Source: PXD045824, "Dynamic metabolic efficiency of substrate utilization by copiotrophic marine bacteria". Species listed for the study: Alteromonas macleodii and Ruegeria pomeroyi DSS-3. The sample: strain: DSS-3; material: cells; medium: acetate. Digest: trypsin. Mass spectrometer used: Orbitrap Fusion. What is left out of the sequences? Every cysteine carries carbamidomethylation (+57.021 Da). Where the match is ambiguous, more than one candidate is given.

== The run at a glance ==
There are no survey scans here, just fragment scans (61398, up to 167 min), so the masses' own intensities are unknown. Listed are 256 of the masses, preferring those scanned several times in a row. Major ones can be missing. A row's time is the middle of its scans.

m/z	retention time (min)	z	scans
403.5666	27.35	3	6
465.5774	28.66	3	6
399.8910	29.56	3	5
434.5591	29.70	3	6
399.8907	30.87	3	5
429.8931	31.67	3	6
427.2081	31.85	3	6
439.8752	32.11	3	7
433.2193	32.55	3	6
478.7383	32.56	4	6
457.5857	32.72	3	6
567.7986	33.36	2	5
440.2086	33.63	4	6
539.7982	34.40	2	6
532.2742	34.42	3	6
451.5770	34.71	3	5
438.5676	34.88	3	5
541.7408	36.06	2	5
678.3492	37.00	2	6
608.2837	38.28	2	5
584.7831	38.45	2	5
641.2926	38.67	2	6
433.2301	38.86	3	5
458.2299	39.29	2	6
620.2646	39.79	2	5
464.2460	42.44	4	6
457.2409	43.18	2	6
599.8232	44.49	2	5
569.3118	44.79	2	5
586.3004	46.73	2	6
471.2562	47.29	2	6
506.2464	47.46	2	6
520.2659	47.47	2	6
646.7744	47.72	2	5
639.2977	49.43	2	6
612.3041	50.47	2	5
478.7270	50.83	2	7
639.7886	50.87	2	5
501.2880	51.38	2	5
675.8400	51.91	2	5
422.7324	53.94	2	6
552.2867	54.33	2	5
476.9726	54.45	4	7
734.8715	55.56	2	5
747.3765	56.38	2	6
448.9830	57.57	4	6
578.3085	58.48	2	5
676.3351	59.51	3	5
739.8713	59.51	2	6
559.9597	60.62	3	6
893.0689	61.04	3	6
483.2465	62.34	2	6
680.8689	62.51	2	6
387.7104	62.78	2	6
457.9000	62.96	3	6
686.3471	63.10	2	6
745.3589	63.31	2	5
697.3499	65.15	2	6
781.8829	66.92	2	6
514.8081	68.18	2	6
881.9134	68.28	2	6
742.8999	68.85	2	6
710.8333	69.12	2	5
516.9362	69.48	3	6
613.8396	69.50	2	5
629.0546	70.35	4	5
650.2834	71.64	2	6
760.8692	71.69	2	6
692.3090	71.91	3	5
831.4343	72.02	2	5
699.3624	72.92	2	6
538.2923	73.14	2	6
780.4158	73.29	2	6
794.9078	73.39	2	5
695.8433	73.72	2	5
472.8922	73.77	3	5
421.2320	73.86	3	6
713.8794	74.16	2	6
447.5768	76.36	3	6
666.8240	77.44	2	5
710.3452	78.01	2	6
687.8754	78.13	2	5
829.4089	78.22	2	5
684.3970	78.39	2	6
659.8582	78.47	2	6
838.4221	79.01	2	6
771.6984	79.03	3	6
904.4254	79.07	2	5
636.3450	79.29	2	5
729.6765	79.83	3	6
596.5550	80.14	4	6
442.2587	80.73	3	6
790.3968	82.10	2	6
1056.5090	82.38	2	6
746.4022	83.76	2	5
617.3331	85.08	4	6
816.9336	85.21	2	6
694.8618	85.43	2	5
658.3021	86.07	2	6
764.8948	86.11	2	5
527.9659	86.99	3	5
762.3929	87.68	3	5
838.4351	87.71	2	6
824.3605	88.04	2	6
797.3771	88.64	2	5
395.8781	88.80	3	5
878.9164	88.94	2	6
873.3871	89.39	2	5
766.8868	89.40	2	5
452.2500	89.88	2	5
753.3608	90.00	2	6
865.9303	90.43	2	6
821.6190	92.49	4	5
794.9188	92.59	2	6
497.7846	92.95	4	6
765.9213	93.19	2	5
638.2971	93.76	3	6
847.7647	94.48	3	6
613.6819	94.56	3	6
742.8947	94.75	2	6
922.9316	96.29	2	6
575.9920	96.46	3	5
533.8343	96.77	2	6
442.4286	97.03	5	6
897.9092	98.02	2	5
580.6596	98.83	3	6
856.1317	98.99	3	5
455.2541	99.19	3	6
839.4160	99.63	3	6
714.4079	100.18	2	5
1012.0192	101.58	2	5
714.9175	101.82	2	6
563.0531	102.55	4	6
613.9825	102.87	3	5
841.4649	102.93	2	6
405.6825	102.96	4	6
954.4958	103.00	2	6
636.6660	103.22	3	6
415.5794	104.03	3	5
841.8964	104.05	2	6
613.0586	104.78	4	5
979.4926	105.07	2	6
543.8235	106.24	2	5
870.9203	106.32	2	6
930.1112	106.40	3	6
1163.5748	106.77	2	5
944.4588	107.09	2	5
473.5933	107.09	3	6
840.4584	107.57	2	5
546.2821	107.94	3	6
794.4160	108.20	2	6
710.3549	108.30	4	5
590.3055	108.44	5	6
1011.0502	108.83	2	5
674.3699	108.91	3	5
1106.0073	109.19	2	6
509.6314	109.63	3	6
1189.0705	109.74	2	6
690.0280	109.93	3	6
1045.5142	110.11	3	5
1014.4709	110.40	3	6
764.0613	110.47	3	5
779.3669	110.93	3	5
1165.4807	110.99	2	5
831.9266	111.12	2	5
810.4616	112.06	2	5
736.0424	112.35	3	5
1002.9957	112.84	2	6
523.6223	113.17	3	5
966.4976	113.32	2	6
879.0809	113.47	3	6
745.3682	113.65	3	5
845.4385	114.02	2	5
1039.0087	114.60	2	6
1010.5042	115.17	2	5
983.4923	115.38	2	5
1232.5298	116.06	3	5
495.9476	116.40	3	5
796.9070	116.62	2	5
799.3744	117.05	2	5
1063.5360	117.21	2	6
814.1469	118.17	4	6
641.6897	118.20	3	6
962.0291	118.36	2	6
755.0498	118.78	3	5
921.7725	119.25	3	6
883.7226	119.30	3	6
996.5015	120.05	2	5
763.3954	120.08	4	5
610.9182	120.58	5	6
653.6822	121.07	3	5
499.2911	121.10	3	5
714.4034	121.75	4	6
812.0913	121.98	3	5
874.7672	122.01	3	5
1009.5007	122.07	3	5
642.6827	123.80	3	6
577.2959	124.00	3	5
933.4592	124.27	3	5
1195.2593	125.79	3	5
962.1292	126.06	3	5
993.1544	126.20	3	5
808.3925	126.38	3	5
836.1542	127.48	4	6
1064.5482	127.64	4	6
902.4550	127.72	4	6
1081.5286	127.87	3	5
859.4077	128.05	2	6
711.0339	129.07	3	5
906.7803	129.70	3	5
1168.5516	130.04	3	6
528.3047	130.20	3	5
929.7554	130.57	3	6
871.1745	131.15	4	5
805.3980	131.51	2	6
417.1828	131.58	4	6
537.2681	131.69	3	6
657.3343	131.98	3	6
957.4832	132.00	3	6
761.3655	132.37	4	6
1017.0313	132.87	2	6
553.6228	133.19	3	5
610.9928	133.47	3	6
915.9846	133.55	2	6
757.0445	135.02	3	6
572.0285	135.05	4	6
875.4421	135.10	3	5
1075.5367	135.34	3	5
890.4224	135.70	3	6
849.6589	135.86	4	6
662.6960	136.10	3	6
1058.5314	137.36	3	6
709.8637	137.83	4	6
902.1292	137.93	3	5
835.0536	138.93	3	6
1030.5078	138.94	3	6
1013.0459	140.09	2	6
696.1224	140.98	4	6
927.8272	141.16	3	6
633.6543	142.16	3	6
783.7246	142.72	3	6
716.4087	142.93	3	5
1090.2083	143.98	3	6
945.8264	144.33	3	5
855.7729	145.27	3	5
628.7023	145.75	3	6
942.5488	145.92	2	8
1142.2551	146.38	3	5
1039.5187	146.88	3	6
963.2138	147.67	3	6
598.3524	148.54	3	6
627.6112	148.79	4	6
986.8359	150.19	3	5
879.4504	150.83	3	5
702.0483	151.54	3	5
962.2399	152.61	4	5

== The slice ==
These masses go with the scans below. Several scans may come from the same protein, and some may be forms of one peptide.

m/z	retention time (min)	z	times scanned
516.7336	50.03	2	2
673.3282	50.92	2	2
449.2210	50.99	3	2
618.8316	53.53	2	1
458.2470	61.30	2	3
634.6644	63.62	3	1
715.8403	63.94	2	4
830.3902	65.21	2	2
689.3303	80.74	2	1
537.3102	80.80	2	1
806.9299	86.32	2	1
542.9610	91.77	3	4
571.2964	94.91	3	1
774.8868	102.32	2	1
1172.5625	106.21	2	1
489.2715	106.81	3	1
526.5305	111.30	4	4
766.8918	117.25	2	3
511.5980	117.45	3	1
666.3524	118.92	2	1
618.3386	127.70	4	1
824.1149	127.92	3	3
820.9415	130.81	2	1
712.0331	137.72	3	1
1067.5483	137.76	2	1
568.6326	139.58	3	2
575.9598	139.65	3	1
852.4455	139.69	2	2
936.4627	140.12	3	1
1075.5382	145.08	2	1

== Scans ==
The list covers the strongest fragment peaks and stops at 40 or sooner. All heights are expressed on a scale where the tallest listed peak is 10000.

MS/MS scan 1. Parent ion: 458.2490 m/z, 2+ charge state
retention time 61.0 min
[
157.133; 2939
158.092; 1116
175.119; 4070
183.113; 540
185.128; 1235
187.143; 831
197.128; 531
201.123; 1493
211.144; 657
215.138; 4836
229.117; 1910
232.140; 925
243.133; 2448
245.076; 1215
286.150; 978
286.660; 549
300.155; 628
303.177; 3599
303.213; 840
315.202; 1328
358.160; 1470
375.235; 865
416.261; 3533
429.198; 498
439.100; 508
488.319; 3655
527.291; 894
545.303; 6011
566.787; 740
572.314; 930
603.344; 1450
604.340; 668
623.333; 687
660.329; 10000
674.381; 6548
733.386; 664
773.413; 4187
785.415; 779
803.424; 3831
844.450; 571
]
Leading candidate: AALDEIAGR - 99%
From: Metallo-beta-lactamase family protein (SPO2038, Q5LRT6)
Peak annotations:
660.329 → y6
545.303 → y5
215.138 → internal EI-28
773.413 → y7
175.119 → y1
303.177 → y3
416.261 → y4
157.133 → internal AL-28
243.133 → internal EI
229.117 → internal LD
201.123 → internal LD-28
358.160 → internal LDE
185.128 → internal AL
245.076 → internal DE
158.092 → y1-17
286.150 → y3-17
232.140 → y2
527.291 → y5-18
300.155 → internal ALD
844.450 → y8
429.198 → internal ALDE

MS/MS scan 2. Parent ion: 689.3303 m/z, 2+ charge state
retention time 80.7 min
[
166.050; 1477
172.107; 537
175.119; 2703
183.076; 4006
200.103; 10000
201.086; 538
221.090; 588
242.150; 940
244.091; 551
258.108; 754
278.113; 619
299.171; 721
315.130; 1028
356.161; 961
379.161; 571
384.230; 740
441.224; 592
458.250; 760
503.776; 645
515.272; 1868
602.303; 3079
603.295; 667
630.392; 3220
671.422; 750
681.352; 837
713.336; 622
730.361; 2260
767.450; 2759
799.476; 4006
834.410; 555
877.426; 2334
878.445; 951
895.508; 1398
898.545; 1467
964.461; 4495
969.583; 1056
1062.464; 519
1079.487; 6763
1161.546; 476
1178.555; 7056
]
Leading candidate: AQVDSFQSGPWR - 99%
From: Metallo-beta-lactamase family protein (SPO2038, Q5LRT6)
Peak annotations:
200.103 → b2
1178.555 → y10
1079.487 → y9
964.461 → y8
183.076 → b2-17
602.303 → y5
175.119 → y1
877.426 → y7
730.361 → y6
515.272 → y4
458.250 → y3
299.171 → b3
713.336 → y6-17
441.224 → y3-17
172.107 → a2
1062.464 → y9-17
Probably co-isolated: YGGEAVGAGNILVR/2 at m/z 688.37, with b2 221.090, b3 278.113, y6 671.422, y8 799.476, y9 898.545, y10 969.583

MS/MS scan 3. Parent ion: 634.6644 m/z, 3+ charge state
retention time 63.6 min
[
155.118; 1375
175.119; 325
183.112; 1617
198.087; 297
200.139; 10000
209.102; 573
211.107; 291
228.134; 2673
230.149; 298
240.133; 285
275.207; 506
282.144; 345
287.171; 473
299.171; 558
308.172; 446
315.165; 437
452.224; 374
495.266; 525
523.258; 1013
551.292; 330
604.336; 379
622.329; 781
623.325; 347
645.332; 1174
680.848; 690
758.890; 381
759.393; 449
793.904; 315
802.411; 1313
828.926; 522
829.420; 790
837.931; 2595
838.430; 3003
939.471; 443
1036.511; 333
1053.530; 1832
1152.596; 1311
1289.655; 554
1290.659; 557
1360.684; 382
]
Leading candidate: LNASLEDM[+15.9949]VSHRTTALK - 60%
From: histidine kinase (AVL55_01135, A0A126PV88, Alteromonas macleodii), if the peptide is right
Peak annotations:
200.139 → a2
838.430 → y15^2 isotope
228.134 → b2
837.931 → y15^2
802.411 → y14^2
829.420 → y15-17^2
299.171 → b3
828.926 → y15-18^2
759.393 → y13^2 isotope
758.890 → y13^2
282.144 → b3-17
793.904 → y14-17^2
211.107 → b2-17

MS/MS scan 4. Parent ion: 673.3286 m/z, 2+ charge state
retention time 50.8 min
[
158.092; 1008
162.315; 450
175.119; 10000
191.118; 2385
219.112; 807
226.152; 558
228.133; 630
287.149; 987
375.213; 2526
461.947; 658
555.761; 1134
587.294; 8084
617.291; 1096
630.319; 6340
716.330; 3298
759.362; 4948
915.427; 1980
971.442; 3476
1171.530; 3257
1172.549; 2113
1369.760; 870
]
Leading candidate: AFRPDEPGVSDR - 90%
From: ATPase, MoxR family (SPO0139, Q5LWU6)
Peak annotations:
175.119 → y1
587.294 → b5
630.319 → y6
759.362 → y7
971.442 → y9
716.330 → b6
1171.530 → b11
375.213 → b3
191.118 → a2
555.761 → y10-17^2
158.092 → y1-17
219.112 → b2

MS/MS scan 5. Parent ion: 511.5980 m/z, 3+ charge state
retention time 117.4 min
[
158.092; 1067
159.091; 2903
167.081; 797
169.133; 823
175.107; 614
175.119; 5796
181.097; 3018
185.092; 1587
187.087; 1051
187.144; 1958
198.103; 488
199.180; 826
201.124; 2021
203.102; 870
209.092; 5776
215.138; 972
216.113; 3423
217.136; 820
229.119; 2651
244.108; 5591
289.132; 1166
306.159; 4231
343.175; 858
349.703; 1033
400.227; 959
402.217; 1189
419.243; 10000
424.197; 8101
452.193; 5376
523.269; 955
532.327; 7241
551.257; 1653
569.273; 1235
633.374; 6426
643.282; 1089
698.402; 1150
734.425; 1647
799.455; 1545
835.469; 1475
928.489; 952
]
Leading candidate: EPGWVETTTLLMR - 99%
From: Fructose-1,6-bisphosphatase (glpX, A0A850LJY3)
Peak annotations:
419.243 → y3
532.327 → y4
633.374 → y5
175.119 → y1
209.092 → b2-18
244.108 → internal GW
452.193 → b4-18
306.159 → y2
216.113 → internal GW-28
159.091 → imm. W
229.119 → internal VE
201.124 → internal VE-28
187.144 → internal TL-28
551.257 → b5-18
734.425 → y6
185.092 → internal TT-18
835.469 → y7
569.273 → b5
402.217 → y3-17
289.132 → y2-17
158.092 → y1-17
215.138 → internal TL
203.102 → internal TT
343.175 → internal GWV
175.107 → internal TT-28

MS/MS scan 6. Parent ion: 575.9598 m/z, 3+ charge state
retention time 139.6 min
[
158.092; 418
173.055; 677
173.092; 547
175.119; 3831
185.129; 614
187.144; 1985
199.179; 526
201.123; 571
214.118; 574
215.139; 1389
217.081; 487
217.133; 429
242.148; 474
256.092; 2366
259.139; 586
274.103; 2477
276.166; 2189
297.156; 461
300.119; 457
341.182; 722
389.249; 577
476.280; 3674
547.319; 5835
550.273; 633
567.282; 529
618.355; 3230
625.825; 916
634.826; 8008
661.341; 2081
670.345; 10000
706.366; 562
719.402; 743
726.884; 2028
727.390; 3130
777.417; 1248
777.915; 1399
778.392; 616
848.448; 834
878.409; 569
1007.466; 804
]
Leading candidate: GDTLAGLIDETAASLTR + a sodium ion in place of a proton (+21.982 Da) (site open) - 90%
From: ATPase, MoxR family (SPO0139, Q5LWU6)
Peak annotations:
670.345 → y13^2
634.826 → y12^2
547.319 → y5
175.119 → y1
476.280 → y4
618.355 → y6
727.390 → y14^2 isotope
274.103 → b3
256.092 → b3-18
276.166 → y2
661.341 → y13-18^2
726.884 → y14^2
187.144 → internal TL-28
777.915 → y15^2 isotope
215.139 → internal TL
777.417 → y15^2
625.825 → y12-18^2
848.448 → y8
1007.466 → b10
719.402 → y7
173.055 → b2
185.129 → internal LA
259.139 → y2-17
389.249 → y3
201.123 → internal SL
173.092 → internal TA
217.081 → internal DT
242.148 → internal LAG
158.092 → y1-17

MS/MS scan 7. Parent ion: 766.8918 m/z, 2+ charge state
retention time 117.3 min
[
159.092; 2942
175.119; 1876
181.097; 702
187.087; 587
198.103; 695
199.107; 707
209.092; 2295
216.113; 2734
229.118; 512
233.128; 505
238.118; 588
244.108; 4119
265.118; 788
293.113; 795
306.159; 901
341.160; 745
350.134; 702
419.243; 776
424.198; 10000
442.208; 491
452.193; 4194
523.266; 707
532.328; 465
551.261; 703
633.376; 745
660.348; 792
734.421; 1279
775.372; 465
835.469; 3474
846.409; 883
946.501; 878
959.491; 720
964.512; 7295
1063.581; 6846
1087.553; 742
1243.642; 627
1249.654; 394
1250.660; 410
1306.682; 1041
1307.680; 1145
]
Same neutral mass as scan 5, in a different charge state and at about the same time. Shared peaks include scan 5's y1, y2, y3, y4, y5, y6 and y7.
Leading candidate: EPGWVETTTLLMR - 99%
From: Fructose-1,6-bisphosphatase (glpX, A0A850LJY3)
Peak annotations:
964.512 → y8
1063.581 → y9
452.193 → b4-18
244.108 → internal GW
835.469 → y7
159.092 → imm. W
216.113 → internal GW-28
209.092 → b2-18
175.119 → y1
734.421 → y6
1307.680 → y11 isotope
1306.682 → y11
306.159 → y2
946.501 → y8-18
419.243 → y3
341.160 → internal PGW
633.376 → y5
199.107 → a2
551.261 → b5-18
229.118 → internal VE
532.328 → y4
1250.660 → y10 isotope
1249.654 → y10

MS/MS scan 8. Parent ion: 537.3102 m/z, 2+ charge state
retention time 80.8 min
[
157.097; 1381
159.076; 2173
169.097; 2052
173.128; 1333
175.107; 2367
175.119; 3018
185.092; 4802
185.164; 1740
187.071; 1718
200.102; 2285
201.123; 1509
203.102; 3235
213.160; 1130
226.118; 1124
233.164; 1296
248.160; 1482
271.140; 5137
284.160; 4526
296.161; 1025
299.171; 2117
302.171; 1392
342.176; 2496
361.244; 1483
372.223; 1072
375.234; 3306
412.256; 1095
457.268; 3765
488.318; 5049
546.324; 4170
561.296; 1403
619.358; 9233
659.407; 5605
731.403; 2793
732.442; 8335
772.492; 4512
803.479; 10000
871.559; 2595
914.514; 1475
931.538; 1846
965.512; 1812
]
Leading candidate: AAQALMLTVR - 99%
From: ATPase, MoxR family (SPO0139, Q5LWU6)
Peak annotations:
803.479 → y7
619.358 → y5
732.442 → y6
271.140 → b3
488.318 → y4
457.268 → y8-18^2
375.234 → y3
175.119 → y1
342.176 → b4
200.102 → internal AQ
931.538 → y8
201.123 → internal TV
914.514 → y8-17
173.128 → internal TV-28
Probably co-isolated: TTVILGQLTK/2 at m/z 537.33, with b2 203.102, y2 248.160, b3 302.171, y3 361.244, y5 546.324, y6 659.407, y7 772.492, y8 871.559

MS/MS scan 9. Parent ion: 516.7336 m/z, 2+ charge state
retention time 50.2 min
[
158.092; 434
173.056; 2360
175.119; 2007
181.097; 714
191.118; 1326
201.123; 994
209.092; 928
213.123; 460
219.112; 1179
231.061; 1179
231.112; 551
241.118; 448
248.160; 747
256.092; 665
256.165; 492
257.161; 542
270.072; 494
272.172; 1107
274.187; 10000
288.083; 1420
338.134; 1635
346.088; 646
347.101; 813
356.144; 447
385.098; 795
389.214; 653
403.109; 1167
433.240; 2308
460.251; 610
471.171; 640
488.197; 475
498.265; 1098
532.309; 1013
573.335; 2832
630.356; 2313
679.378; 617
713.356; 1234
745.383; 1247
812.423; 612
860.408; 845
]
Leading candidate: GDDDLGADVR - 99%
From: Metallo-beta-lactamase family protein (SPO2038, Q5LRT6)
Peak annotations:
274.187 → y2
173.056 → b2
630.356 → y6
175.119 → y1
288.083 → b3
745.383 → y7
231.061 → internal DD
403.109 → b4
860.408 → y8
385.098 → b4-18
389.214 → y3
346.088 → internal DDD
460.251 → y4
257.161 → y2-17
270.072 → b3-18
158.092 → y1-17

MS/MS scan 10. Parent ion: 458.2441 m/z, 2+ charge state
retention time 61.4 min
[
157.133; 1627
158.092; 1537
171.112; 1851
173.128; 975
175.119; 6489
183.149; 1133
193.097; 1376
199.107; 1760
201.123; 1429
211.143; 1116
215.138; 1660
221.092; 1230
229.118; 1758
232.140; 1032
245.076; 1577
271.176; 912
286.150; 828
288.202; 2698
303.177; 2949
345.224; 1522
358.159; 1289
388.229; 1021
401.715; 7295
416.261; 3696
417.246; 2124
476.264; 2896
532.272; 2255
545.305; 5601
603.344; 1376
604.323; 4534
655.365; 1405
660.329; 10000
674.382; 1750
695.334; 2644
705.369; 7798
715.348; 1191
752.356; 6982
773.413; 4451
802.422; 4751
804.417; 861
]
Same precursor as scan 1 and at about the same time. Shared peaks include scan 1's y1, y2, y3, y4, y5, y6 and y7.
Leading candidate: AALDEIAGR - 90%
From: Metallo-beta-lactamase family protein (SPO2038, Q5LRT6)
Peak annotations:
660.329 → y6
175.119 → y1
545.305 → y5
773.413 → y7
416.261 → y4
303.177 → y3
158.092 → y1-17
358.159 → internal LDE
232.140 → y2
286.150 → y3-17
Probably co-isolated: YGYDELR/2 at m/z 458.21, with b2 221.092, y2 288.202, y3 417.246, y4 532.272, y5 695.334, y6 752.356

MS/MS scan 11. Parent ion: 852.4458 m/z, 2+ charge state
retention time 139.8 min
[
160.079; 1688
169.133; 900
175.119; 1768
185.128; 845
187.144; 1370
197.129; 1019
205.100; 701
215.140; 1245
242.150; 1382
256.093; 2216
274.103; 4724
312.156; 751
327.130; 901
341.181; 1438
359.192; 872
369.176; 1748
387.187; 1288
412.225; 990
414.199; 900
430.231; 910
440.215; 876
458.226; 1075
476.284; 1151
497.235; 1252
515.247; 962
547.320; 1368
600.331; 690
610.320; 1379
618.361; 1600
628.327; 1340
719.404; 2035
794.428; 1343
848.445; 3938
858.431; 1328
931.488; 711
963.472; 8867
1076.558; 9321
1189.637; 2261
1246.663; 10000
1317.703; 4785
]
Relative to scan 6, the neutral mass is about 21.98 Da lighter. Recurring here: that scan's b3, y1, y4, y5, y6, y7 and y8.
Leading candidate: GDTLAGLIDETAASLTR - 99%
From: ATPase, MoxR family (SPO0139, Q5LWU6)
Peak annotations:
1246.663 → y12
1076.558 → y10
963.472 → y9
1317.703 → y13
274.103 → b3
848.445 → y8
1189.637 → y11
256.093 → b3-18
719.404 → y7
175.119 → y1
369.176 → b4-18
618.361 → y6
242.150 → internal LAG
610.320 → b7-18
187.144 → internal TL-28
547.320 → y5
628.327 → b7
387.187 → b4
497.235 → b6-18
215.140 → internal TL
476.284 → y4
458.226 → b5
197.129 → internal TL-18
515.247 → b6
430.231 → a5
440.215 → b5-18
359.192 → a4
185.128 → internal LA
600.331 → a7

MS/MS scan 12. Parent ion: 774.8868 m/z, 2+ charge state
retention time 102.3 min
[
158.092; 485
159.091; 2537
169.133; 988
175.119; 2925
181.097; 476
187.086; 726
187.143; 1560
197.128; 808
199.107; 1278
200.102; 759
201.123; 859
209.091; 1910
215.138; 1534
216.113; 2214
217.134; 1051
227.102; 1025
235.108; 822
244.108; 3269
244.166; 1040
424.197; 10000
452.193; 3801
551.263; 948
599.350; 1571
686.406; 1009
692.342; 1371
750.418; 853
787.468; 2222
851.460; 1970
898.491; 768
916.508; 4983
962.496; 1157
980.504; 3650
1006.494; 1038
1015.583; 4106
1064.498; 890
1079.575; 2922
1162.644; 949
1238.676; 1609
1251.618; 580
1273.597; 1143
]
Against scan 5, the neutral mass is about 15.99 Da heavier. Shared peaks include scan 5's y1. Shifted by that mass: that scan's y6 to 750.418, y7 to 851.460.
Leading candidate: EPGWVETTTLLM[+15.9949]R - 99%
From: Fructose-1,6-bisphosphatase (glpX, A0A850LJY3)
Peak annotations:
916.508 → y8-64
452.193 → b4-18
980.504 → y8
175.119 → y1
1079.575 → y9
159.091 → imm. W
787.468 → y7-64
851.460 → y7
209.091 → b2-18
199.107 → a2
962.496 → y8-18
227.102 → b2
551.263 → b5-18
750.418 → y6
158.092 → y1-17

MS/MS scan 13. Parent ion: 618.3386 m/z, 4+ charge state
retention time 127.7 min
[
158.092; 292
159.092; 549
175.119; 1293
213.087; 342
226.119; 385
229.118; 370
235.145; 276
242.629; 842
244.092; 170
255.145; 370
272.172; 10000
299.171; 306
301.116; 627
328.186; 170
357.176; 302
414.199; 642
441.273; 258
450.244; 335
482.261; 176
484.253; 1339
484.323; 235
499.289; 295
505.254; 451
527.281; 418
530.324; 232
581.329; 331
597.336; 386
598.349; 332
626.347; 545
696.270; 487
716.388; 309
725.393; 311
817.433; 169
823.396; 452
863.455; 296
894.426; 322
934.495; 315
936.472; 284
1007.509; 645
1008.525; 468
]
Leading candidate: IGQDLVLAGDILHSEALQLPDPR - 90%
From: Metallo-beta-lactamase family protein (SPO2038, Q5LRT6)
Peak annotations:
272.172 → y2
484.253 → y4
175.119 → y1
242.629 → y4^2
414.199 → b4
301.116 → internal GQD
626.347 → b6
527.281 → b5
597.336 → y5
229.118 → internal DL
255.145 → y2-17
213.087 → internal PD
725.393 → y6
299.171 → b3
357.176 → internal QDL
499.289 → a5
158.092 → y1-17
441.273 → internal DLVL
244.092 → internal QD
328.186 → internal DLV

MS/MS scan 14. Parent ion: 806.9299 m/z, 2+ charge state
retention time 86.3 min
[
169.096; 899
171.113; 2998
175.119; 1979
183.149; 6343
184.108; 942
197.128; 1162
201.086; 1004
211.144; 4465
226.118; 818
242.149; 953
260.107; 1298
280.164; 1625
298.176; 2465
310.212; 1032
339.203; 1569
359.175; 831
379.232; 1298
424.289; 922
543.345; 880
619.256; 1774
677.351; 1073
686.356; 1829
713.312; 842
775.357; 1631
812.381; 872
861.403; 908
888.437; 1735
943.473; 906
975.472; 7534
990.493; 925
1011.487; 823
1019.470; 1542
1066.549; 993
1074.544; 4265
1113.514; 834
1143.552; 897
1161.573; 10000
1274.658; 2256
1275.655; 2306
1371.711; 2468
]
Leading candidate: LGAPLSVSIRPSTDEA - 99%
From: Transcriptional regulator, IclR family (SPOA0143, Q5LL84)
Peak annotations:
1161.573 → y11
975.472 → y9
183.149 → internal PL-28
211.144 → internal PL
1074.544 → y10
171.113 → b2
1371.711 → y13
298.176 → internal PLS
1275.655 → y12 isotope
1274.658 → y12
686.356 → y13^2
619.256 → y6
888.437 → y8
775.357 → y7
280.164 → internal PLS-18
339.203 → b4
677.351 → y13-18^2
201.086 → y2-18
242.149 → b3
169.096 → internal AP
1143.552 → y11-18
226.118 → internal GAP

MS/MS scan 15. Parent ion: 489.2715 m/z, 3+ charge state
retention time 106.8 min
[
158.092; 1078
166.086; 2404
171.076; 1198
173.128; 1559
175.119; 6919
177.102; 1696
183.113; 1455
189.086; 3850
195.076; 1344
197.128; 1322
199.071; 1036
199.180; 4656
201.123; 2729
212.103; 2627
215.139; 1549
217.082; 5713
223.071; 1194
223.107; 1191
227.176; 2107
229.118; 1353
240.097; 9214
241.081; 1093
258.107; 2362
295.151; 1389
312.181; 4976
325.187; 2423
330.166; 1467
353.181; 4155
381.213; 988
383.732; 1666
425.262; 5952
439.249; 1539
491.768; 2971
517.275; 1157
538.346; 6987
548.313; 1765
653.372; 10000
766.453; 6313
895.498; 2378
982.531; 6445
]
Leading candidate: EQLLSELDLIHR - 99%
From: Transcriptional regulator, IclR family (SPOA0143, Q5LL84)
Peak annotations:
653.372 → y5
240.097 → b2-18
538.346 → y4
175.119 → y1
982.531 → y8
766.453 → y6
425.262 → y3
217.082 → internal SE
312.181 → y2
199.180 → internal LL-28
353.181 → b3-18
189.086 → internal SE-28
491.768 → y8^2
201.123 → internal LS
895.498 → y7
258.107 → b2
227.176 → internal LL
548.313 → y9^2
383.732 → y6^2
173.128 → internal LS-28
439.249 → y7-18^2
330.166 → internal LSE
183.113 → internal LS-18
295.151 → y2-17
229.118 → internal LD
241.081 → b2-17
158.092 → y1-17
199.071 → internal SE-18

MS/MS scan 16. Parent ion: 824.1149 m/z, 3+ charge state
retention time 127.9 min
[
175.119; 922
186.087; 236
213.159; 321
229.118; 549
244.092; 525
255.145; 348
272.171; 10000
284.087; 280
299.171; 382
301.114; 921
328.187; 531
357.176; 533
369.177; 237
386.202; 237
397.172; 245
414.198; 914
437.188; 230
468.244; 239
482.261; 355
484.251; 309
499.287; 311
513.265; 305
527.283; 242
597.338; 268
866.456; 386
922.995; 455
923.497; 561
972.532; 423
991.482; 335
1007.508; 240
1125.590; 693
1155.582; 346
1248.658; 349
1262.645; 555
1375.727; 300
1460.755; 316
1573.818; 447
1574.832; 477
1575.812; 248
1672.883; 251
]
Same neutral mass as scan 13, in a different charge state and at about the same time. Recurring here: scan 13's b3, b4, b5, y1, y2, y4 and y5.
Leading candidate: IGQDLVLAGDILHSEALQLPDPR - 99%
From: Metallo-beta-lactamase family protein (SPO2038, Q5LRT6)
Peak annotations:
272.171 → y2
175.119 → y1
301.114 → internal GQD
414.198 → b4
1125.590 → y10
923.497 → y17^2 isotope
1262.645 → y11
229.118 → internal DL
357.176 → internal QDL
328.187 → internal DLV
244.092 → internal QD
922.995 → y17^2
972.532 → y18^2
866.456 → y16^2
299.171 → b3
255.145 → y2-17
213.159 → internal LV
499.287 → a5
484.251 → y4
1375.727 → y12
597.338 → y5
397.172 → b4-17
527.283 → b5
386.202 → a4
186.087 → internal GQ

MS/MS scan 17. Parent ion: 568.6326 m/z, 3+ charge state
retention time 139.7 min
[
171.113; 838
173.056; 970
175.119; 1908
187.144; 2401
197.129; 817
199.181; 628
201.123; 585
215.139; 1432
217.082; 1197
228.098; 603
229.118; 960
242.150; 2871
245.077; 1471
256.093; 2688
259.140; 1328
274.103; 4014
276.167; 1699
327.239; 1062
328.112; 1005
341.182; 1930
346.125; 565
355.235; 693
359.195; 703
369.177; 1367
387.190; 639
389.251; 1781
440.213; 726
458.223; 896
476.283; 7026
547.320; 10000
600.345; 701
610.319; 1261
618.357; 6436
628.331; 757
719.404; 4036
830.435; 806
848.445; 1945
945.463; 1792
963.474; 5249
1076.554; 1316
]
Same neutral mass as scan 11, at another charge and at about the same time. Shared peaks include scan 11's y1, y4, y5, y6, y7, y8, y9 and y10.
Leading candidate: GDTLAGLIDETAASLTR - 99%
From: ATPase, MoxR family (SPO0139, Q5LWU6)
Peak annotations:
547.320 → y5
476.283 → y4
618.357 → y6
963.474 → y9
719.404 → y7
274.103 → b3
242.150 → internal LAG
256.093 → b3-18
187.144 → internal TL-28
848.445 → y8
175.119 → y1
945.463 → y9-18
389.251 → y3
276.167 → y2
245.077 → internal DE
215.139 → internal TL
369.177 → b4-18
259.140 → y2-17
1076.554 → y10
610.319 → b7-18
217.082 → internal DT
328.112 → internal DET-18
173.056 → b2
229.118 → internal ID
458.223 → b5
171.113 → internal GL
197.129 → internal TL-18
830.435 → y8-18
628.331 → b7
440.213 → b5-18
359.195 → a4
600.345 → y6-18
355.235 → internal LAGL
387.190 → b4
201.123 → internal SL
346.125 → internal DET

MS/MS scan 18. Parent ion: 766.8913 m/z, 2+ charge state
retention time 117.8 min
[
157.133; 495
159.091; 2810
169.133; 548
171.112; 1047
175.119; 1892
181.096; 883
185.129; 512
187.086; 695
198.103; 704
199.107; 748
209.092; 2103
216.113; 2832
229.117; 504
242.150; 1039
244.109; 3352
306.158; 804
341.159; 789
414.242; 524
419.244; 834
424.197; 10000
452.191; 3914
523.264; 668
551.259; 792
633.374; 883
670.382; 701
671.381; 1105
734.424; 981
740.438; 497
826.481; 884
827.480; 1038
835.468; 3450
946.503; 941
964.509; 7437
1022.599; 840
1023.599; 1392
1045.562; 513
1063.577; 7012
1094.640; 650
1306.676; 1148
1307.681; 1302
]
The same precursor as scan 7. Shared peaks include scan 7's y2, y3, y5, y6, y7, y8, y9 and y11.
Leading candidate: EPGWVETTTLLMR - 99%
From: Fructose-1,6-bisphosphatase (glpX, A0A850LJY3)
Peak annotations:
964.509 → y8
1063.577 → y9
452.191 → b4-18
835.468 → y7
244.109 → internal GW
216.113 → internal GW-28
159.091 → imm. W
209.092 → b2-18
175.119 → y1
1307.681 → y11 isotope
1306.676 → y11
734.424 → y6
946.503 → y8-18
633.374 → y5
419.244 → y3
306.158 → y2
551.259 → b5-18
341.159 → internal PGW
199.107 → a2
1045.562 → y9-18
229.117 → internal VE

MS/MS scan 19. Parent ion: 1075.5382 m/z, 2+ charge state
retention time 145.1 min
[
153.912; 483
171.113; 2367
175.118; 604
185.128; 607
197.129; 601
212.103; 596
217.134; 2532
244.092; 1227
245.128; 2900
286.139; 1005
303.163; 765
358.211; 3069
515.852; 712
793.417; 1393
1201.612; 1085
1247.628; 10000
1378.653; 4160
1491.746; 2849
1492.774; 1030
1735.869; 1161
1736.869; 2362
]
Leading candidate: FIPGPIFCQLLM[+15.9949]ADEINR - 55%
From: ATPase, MoxR family (SPO0139, Q5LWU6), if the peptide is right
Peak annotations:
1378.653 → y11
358.211 → b3
1736.869 → y14 isotope
1735.869 → y14
175.118 → y1

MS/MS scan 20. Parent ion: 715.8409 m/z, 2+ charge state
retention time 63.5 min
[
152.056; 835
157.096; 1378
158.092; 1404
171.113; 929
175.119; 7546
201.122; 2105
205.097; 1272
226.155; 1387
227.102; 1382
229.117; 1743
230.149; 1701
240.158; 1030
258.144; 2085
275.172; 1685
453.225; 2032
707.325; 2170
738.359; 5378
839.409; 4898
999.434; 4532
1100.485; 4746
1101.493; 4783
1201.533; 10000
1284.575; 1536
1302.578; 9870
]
Leading candidate: none found

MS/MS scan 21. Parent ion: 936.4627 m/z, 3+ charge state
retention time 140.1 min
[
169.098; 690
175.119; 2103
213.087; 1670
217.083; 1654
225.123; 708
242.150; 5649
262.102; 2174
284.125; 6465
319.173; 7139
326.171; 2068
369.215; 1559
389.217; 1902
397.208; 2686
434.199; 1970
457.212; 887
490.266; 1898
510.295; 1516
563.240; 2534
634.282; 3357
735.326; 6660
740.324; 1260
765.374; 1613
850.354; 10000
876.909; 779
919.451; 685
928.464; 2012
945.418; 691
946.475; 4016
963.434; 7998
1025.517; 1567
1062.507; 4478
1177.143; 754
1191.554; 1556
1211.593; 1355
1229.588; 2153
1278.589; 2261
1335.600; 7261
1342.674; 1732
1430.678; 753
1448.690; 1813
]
Leading candidate: IQFTPDLM[+15.9949]PADILGSEVLDTAEDGSR at M+1 - 75% / IQFTPDLMP[+15.9949]ADILGSEVLDTAEDGSR at M+1 - 15%
These differ only in where the modification sits.
From: ATPase, MoxR family (SPO0139, Q5LWU6)
Peak annotations for the leading candidate:
850.354 → y8
963.434 → y9
1335.600 → y13
319.173 → y3
735.326 → y7
284.125 → internal PAD
242.150 → b2
1062.507 → y10
634.282 → y6
397.208 → internal PADI
563.240 → y5
1278.589 → y12
175.119 → y1
326.171 → internal PDL
434.199 → y4
389.217 → b3
490.266 → b4
1448.690 → y14
213.087 → internal PD
217.083 → internal SE
1191.554 → y11
510.295 → internal PADIL
1430.678 → y14-18
225.123 → b2-17
945.418 → y9-18
169.098 → internal PA

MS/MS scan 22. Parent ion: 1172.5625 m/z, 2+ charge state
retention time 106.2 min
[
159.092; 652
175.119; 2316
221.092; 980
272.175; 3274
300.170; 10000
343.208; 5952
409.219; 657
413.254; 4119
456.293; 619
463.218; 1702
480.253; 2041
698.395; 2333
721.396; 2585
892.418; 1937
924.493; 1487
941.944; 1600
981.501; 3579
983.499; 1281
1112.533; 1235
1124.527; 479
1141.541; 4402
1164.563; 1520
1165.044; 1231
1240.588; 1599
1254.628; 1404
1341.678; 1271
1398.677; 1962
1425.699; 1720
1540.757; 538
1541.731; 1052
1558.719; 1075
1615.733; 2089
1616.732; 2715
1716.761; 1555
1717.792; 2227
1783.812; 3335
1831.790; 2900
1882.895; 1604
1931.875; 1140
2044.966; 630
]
Leading candidate: IWLVDTGCGSICGPEGGQLPAR at M+1 - 99%
From: Metallo-beta-lactamase family protein (SPO2038, Q5LRT6)
Peak annotations:
300.170 → b2
343.208 → y3
1141.541 → y11
413.254 → b3
981.501 → y10
272.175 → a2
1831.790 → y18
1616.732 → y16 isotope
698.395 → y7
175.119 → y1
1615.733 → y16
1398.677 → y14
1716.761 → y17
924.493 → y9
1254.628 → y12
1558.719 → y15
159.092 → imm. W
456.293 → y4

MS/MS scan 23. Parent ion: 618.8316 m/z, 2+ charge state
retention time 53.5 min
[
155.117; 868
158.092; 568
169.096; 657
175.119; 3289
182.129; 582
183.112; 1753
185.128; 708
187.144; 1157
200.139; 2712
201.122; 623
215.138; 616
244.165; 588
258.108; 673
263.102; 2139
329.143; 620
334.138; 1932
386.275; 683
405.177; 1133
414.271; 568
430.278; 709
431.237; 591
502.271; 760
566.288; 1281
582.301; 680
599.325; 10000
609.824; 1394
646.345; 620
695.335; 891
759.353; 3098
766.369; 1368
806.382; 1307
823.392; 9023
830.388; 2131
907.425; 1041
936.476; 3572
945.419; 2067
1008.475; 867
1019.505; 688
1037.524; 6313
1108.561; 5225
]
Leading candidate: KATLGAEYVER - 99%
From: Carboxymuconolactone decarboxylase family protein (SPO1589, Q5LT25)
Peak annotations:
823.392 → y7
1037.524 → y9
1108.561 → y10
936.476 → y8
175.119 → y1
200.139 → b2
183.112 → b2-17
609.824 → p-18^2
766.369 → y6
566.288 → y4
187.144 → internal TL-28
695.335 → y5
1019.505 → y9-18
386.275 → a4
258.108 → internal GAE
215.138 → internal TL
182.129 → b2-18
414.271 → b4
158.092 → y1-17

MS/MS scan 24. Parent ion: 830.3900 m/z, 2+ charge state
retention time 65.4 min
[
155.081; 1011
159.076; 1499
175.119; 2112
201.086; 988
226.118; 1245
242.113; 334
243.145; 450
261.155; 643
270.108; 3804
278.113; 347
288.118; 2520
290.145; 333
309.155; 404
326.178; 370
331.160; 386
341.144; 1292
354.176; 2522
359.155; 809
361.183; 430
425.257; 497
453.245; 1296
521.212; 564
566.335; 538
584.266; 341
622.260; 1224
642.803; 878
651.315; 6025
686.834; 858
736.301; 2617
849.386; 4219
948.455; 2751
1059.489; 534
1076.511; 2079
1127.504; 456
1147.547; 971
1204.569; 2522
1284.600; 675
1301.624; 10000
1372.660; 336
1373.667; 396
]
Leading candidate: GTEAPGAQVLNTCADR - 99%
From: Metallo-beta-lactamase family protein (SPO2038, Q5LRT6)
Peak annotations:
1301.624 → y12
651.315 → y12^2
849.386 → y7
270.108 → b3-18
948.455 → y8
736.301 → y6
354.176 → internal PGAQ
1204.569 → y11
288.118 → b3
175.119 → y1
1076.511 → y9
159.076 → b2
453.245 → internal PGAQV
341.144 → b4-18
226.118 → internal APG
622.260 → y5
155.081 → internal PG
201.086 → internal EA
1147.547 → y10
642.803 → y12-17^2
686.834 → y13^2
359.155 → b4
1284.600 → y12-17
521.212 → y4
1059.489 → y9-17
361.183 → y3
1373.667 → y13 isotope
331.160 → a4
584.266 → b7
1372.660 → y13
290.145 → y2

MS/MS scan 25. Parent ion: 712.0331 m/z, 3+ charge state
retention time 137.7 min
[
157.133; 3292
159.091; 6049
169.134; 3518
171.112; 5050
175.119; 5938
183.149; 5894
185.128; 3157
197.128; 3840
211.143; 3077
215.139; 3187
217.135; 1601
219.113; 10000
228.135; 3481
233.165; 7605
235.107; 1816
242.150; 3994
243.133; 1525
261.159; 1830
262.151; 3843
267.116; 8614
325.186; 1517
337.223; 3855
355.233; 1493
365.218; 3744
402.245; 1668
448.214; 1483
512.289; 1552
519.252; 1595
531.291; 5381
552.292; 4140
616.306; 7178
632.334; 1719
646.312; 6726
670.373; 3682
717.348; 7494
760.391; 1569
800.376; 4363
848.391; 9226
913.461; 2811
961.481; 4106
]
Leading candidate: FIPGPIFCQLLMADEINR - 99%
From: ATPase, MoxR family (SPO0139, Q5LWU6)
Peak annotations:
848.391 → y7
233.165 → a2
717.348 → y6
646.312 → y5
175.119 → y1
531.291 → y4
961.481 → y8
365.218 → internal IPGP
261.159 → b2
402.245 → y3
512.289 → b5
355.233 → internal QLL

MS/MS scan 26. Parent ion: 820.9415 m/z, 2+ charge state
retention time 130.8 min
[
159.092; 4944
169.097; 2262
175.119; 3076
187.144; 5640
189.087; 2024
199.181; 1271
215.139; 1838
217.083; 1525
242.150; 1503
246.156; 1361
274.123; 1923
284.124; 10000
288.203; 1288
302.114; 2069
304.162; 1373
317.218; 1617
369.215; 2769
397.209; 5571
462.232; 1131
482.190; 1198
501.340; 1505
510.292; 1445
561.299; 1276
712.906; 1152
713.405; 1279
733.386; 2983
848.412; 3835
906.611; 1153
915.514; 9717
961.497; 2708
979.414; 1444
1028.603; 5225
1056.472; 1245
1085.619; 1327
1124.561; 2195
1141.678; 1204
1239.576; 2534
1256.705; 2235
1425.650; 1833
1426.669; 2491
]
Leading candidate: SEPADLIGEIDALGIK - 45% / SEPADLLGEIDALGIK - 45%
These differ only by I and L, which have the same mass.
From: ATPase, MoxR family (SPO0139, Q5LWU6)
Peak annotations for the leading candidate:
284.124 → internal PAD
915.514 → y9
397.209 → internal PADL
1028.603 → y10
1256.705 → y12
189.087 → a2
317.218 → y3
217.083 → b2
501.340 → y5
242.150 → internal ALG
510.292 → internal PADLI
713.405 → y14^2 isotope
1141.678 → y11
482.190 → b5-18
712.906 → y14^2
Probably co-isolated: TIWDYLDTAVSEAR/2 at m/z 820.40, with y1 175.119, b2 215.139, y2 246.156, y4 462.232, y5 561.299, y7 733.386, y8 848.412, y9 961.497, y10 1124.561

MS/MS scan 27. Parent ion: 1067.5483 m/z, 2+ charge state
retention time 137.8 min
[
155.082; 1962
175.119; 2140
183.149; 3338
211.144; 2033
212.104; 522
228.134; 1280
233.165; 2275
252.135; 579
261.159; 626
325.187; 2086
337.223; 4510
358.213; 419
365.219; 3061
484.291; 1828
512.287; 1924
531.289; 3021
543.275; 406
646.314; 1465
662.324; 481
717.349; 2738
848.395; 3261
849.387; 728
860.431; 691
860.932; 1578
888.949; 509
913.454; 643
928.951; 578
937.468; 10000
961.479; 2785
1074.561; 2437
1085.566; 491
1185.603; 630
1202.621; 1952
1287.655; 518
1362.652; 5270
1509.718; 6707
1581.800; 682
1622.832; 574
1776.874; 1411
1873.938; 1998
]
The same neutral mass as scan 25, at another charge and at about the same time. Shared peaks include that scan's b2, b5, y1, y4, y5, y6, y7 and y8.
Leading candidate: FIPGPIFCQLLMADEINR - 99%
From: ATPase, MoxR family (SPO0139, Q5LWU6)
Peak annotations:
937.468 → y16^2
1509.718 → y12
1362.652 → y11
183.149 → internal IP-28
848.395 → y7
365.219 → internal IPGP
531.289 → y4
961.479 → y8
717.349 → y6
1074.561 → y9
233.165 → a2
175.119 → y1
211.144 → internal IP
1873.938 → y16
155.082 → internal PG
1202.621 → y10
512.287 → b5
484.291 → a5
646.314 → y5
1776.874 → y15
228.134 → internal IN
860.431 → y14^2
1185.603 → y10-17
261.159 → b2
252.135 → internal PGP
928.951 → y16-17^2
888.949 → y15^2
358.213 → b3

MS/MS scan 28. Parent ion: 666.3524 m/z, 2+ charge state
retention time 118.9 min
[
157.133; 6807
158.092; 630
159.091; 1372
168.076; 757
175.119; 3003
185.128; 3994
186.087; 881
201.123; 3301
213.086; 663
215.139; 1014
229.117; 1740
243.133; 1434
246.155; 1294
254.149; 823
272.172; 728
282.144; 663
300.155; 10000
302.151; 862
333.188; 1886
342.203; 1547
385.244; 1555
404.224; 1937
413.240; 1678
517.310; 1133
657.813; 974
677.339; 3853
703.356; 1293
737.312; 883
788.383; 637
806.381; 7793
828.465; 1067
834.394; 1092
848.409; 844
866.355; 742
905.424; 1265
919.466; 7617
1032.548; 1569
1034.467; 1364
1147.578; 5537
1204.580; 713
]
Leading candidate: AIDILECLASAR - 99%
From: Transcriptional regulator, IclR family (SPOA0143, Q5LL84)
Peak annotations:
300.155 → b3
806.381 → y7
919.466 → y8
157.133 → a2
1147.578 → y10
185.128 → b2
677.339 → y6
201.123 → internal ID-28
175.119 → y1
404.224 → y4
333.188 → y3
229.117 → internal ID
413.240 → b4
1032.548 → y9
385.244 → a4
342.203 → internal IDI
243.133 → internal LE
246.155 → y2
517.310 → y5
215.139 → internal LE-28
282.144 → b3-18
158.092 → y1-17

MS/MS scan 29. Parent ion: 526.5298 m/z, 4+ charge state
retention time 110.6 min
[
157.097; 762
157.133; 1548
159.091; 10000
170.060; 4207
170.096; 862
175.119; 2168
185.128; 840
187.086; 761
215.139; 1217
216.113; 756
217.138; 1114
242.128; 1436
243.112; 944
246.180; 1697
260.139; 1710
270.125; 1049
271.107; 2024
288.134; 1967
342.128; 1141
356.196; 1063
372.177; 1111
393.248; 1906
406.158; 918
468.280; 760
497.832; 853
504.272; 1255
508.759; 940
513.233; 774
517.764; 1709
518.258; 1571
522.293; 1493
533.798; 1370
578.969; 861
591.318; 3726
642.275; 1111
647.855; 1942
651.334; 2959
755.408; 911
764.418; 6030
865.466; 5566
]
Leading candidate: LAPSPEDVLDMARPVLSHR - 90%
From: ATPase, MoxR family (SPO0139, Q5LWU6)
Peak annotations:
591.318 → y10^2
175.119 → y1
647.855 → y11^2
157.133 → a2
533.798 → y9^2
578.969 → y15^3
185.128 → b2
468.280 → y8^2
Probably co-isolated: WTLEEFVK/2 at m/z 526.28, with y2 246.180, b2 288.134, y3 393.248, y4 522.293, y5 651.334, y6 764.418, y7 865.466

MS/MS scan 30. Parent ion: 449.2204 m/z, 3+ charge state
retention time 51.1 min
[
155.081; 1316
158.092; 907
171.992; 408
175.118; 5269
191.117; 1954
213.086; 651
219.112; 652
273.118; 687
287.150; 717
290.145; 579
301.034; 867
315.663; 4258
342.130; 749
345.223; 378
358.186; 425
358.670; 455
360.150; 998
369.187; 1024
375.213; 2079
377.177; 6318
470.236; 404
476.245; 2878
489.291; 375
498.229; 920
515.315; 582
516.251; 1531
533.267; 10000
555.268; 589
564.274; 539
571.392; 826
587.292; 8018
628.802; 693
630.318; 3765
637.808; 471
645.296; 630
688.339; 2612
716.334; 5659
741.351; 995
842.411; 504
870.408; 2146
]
The same neutral mass as scan 4, in a different charge state and at about the same time. The peaks in common include that scan's b2, b3, b5, b6, y1 and y6.
Leading candidate: AFRPDEPGVSDR - 99%
From: ATPase, MoxR family (SPO0139, Q5LWU6)
Peak annotations:
533.267 → y5
587.292 → b5
377.177 → y3
716.334 → b6
175.118 → y1
315.663 → y6^2
630.318 → y6
476.245 → y4
688.339 → a6
870.408 → b8
375.213 → b3
191.117 → a2
516.251 → internal FRPD
155.081 → internal PG
369.187 → internal RPD
360.150 → y3-17
741.351 → y7-18
498.229 → internal RPDE
158.092 → y1-17
342.130 → internal PDE
628.802 → y11-18^2
273.118 → y2-17
219.112 → b2
213.086 → internal PD
555.268 → y10-18^2
290.145 → y2
564.274 → y10^2
842.411 → a8
637.808 → y11^2
358.670 → b6^2
358.186 → b3-17

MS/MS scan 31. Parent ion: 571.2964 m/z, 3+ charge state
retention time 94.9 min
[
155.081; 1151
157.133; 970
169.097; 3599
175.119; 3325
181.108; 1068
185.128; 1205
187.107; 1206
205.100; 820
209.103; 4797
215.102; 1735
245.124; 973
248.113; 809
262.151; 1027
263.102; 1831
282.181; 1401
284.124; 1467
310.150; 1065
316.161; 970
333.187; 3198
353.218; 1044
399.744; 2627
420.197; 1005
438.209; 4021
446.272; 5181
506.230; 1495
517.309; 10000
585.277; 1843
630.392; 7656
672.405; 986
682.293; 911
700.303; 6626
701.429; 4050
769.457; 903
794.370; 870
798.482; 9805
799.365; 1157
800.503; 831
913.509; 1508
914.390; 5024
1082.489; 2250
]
Leading candidate: HATQFDVDPALALASR - 99%
From: Metallo-beta-lactamase family protein (SPO2038, Q5LRT6)
Peak annotations:
517.309 → y5
798.482 → y8
630.392 → y6
700.303 → b6
446.272 → y4
914.390 → b8
209.103 → b2
701.429 → y7
438.209 → b4
169.097 → internal PA
175.119 → y1
333.187 → y3
399.744 → y8^2
1082.489 → b10
585.277 → b5
263.102 → internal FD
215.102 → internal DV
913.509 → y9
506.230 → b9^2
284.124 → internal DPA
282.181 → internal PAL
187.107 → internal DV-28
185.128 → internal AL
799.365 → b7
181.108 → a2
310.150 → b3
353.218 → internal PALA
262.151 → y2
420.197 → b4-18
245.124 → y2-17
157.133 → internal AL-28
316.161 → y3-17
682.293 → b6-18

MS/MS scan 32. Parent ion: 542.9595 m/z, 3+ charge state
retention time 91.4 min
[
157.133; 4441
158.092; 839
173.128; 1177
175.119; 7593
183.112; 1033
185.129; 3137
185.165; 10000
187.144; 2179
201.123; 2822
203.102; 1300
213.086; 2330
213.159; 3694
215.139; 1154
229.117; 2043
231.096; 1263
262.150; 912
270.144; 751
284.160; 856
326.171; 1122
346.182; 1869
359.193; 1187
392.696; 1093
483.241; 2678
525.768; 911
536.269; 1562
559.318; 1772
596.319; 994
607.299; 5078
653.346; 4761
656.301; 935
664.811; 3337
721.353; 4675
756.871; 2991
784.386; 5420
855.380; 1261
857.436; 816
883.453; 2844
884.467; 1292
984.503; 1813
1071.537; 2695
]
Leading candidate: LVETLSTVMGLHGNR - 99%
From: ATPase, MoxR family (SPO0139, Q5LWU6)
Peak annotations:
185.165 → a2
175.119 → y1
784.386 → y7
653.346 → y6
213.159 → b2
883.453 → y8
201.123 → internal LS
1071.537 → y10
483.241 → y4
213.086 → internal ET-18
187.144 → internal TL-28
229.117 → internal VE
346.182 → y3
984.503 → y9
536.269 → y10^2
203.102 → internal ET-28
231.096 → internal ET
173.128 → internal LS-28
215.139 → internal TL
392.696 → y7^2
183.112 → internal LS-18
596.319 → y5
158.092 → y1-17

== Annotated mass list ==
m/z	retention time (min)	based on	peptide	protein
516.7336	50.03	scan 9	GDDDLGADVR	Metallo-beta-lactamase family protein (Q5LRT6)
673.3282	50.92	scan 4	AFRPDEPGVSDR	ATPase, MoxR family (Q5LWU6)
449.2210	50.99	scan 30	AFRPDEPGVSDR	ATPase, MoxR family (Q5LWU6)
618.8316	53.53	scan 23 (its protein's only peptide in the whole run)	KATLGAEYVER	Carboxymuconolactone decarboxylase family protein (Q5LT25) (rests on one peptide)
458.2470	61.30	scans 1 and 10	AALDEIAGR	Metallo-beta-lactamase family protein (Q5LRT6)
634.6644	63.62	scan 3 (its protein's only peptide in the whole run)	LNASLEDM[+15.9949]VSHRTTALK (uncertain)	histidine kinase (A0A126PV88), if the peptide is right (rests on one peptide)
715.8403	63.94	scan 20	not assigned	-
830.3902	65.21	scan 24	GTEAPGAQVLNTCADR	Metallo-beta-lactamase family protein (Q5LRT6)
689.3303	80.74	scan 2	AQVDSFQSGPWR	Metallo-beta-lactamase family protein (Q5LRT6)
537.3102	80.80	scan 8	AAQALMLTVR	ATPase, MoxR family (Q5LWU6)
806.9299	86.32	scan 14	LGAPLSVSIRPSTDEA	Transcriptional regulator, IclR family (Q5LL84)
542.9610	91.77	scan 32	LVETLSTVMGLHGNR	ATPase, MoxR family (Q5LWU6)
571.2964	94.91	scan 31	HATQFDVDPALALASR	Metallo-beta-lactamase family protein (Q5LRT6)
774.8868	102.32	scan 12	EPGWVETTTLLM[+15.9949]R	glpX
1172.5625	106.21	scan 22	IWLVDTGCGSICGPEGGQLPAR at M+1	Metallo-beta-lactamase family protein (Q5LRT6)
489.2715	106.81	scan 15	EQLLSELDLIHR	Transcriptional regulator, IclR family (Q5LL84)
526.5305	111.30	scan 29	LAPSPEDVLDMARPVLSHR	ATPase, MoxR family (Q5LWU6)
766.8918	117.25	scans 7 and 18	EPGWVETTTLLMR	glpX
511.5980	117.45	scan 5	EPGWVETTTLLMR	glpX
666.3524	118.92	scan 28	AIDILECLASAR	Transcriptional regulator, IclR family (Q5LL84)
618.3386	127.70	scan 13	IGQDLVLAGDILHSEALQLPDPR	Metallo-beta-lactamase family protein (Q5LRT6)
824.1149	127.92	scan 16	IGQDLVLAGDILHSEALQLPDPR	Metallo-beta-lactamase family protein (Q5LRT6)
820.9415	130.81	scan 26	SEPADLIGEIDALGIK (I or L uncertain)	ATPase, MoxR family (Q5LWU6)
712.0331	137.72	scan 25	FIPGPIFCQLLMADEINR	ATPase, MoxR family (Q5LWU6)
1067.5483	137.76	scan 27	FIPGPIFCQLLMADEINR	ATPase, MoxR family (Q5LWU6)
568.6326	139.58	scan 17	GDTLAGLIDETAASLTR	ATPase, MoxR family (Q5LWU6)
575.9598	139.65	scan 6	GDTLAGLIDETAASLTR and a sodium ion in place of a proton (+21.982 Da), position not fixed by the fragments	ATPase, MoxR family (Q5LWU6)
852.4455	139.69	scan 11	GDTLAGLIDETAASLTR	ATPase, MoxR family (Q5LWU6)
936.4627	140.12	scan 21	IQFTPDLM[+15.9949]PADILGSEVLDTAEDGSR at M+1 (site uncertain)	ATPase, MoxR family (Q5LWU6)
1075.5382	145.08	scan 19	FIPGPIFCQLLM[+15.9949]ADEINR (uncertain)	ATPase, MoxR family (Q5LWU6), if the peptide is right

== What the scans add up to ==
- Scans 1, 2, 9, 10, 13, 16, 22, 24 and 31: 7 peptides of Metallo-beta-lactamase family protein (SPO2038, Q5LRT6). These scans cover residues 2-13, 65-86, 138-153, 159-168, 184-222 and 224-232 of its 261 residues.
- Scans 4, 6, 8, 11, 17, 21, 25, 26, 27, 29, 30 and 32: 8 peptides of ATPase, MoxR family (SPO0139, Q5LWU6). These scans cover residues 2-17, 62-102, 106-123, 243-254, 267-276, 285-303 and 314-330 of its 335 residues. Scan 19 may belong here too.
- Scans 14, 15 and 28: 3 peptides of Transcriptional regulator, IclR family (SPOA0143, Q5LL84). These scans cover residues 29-40, 191-202 and 266-281 of its 281 residues.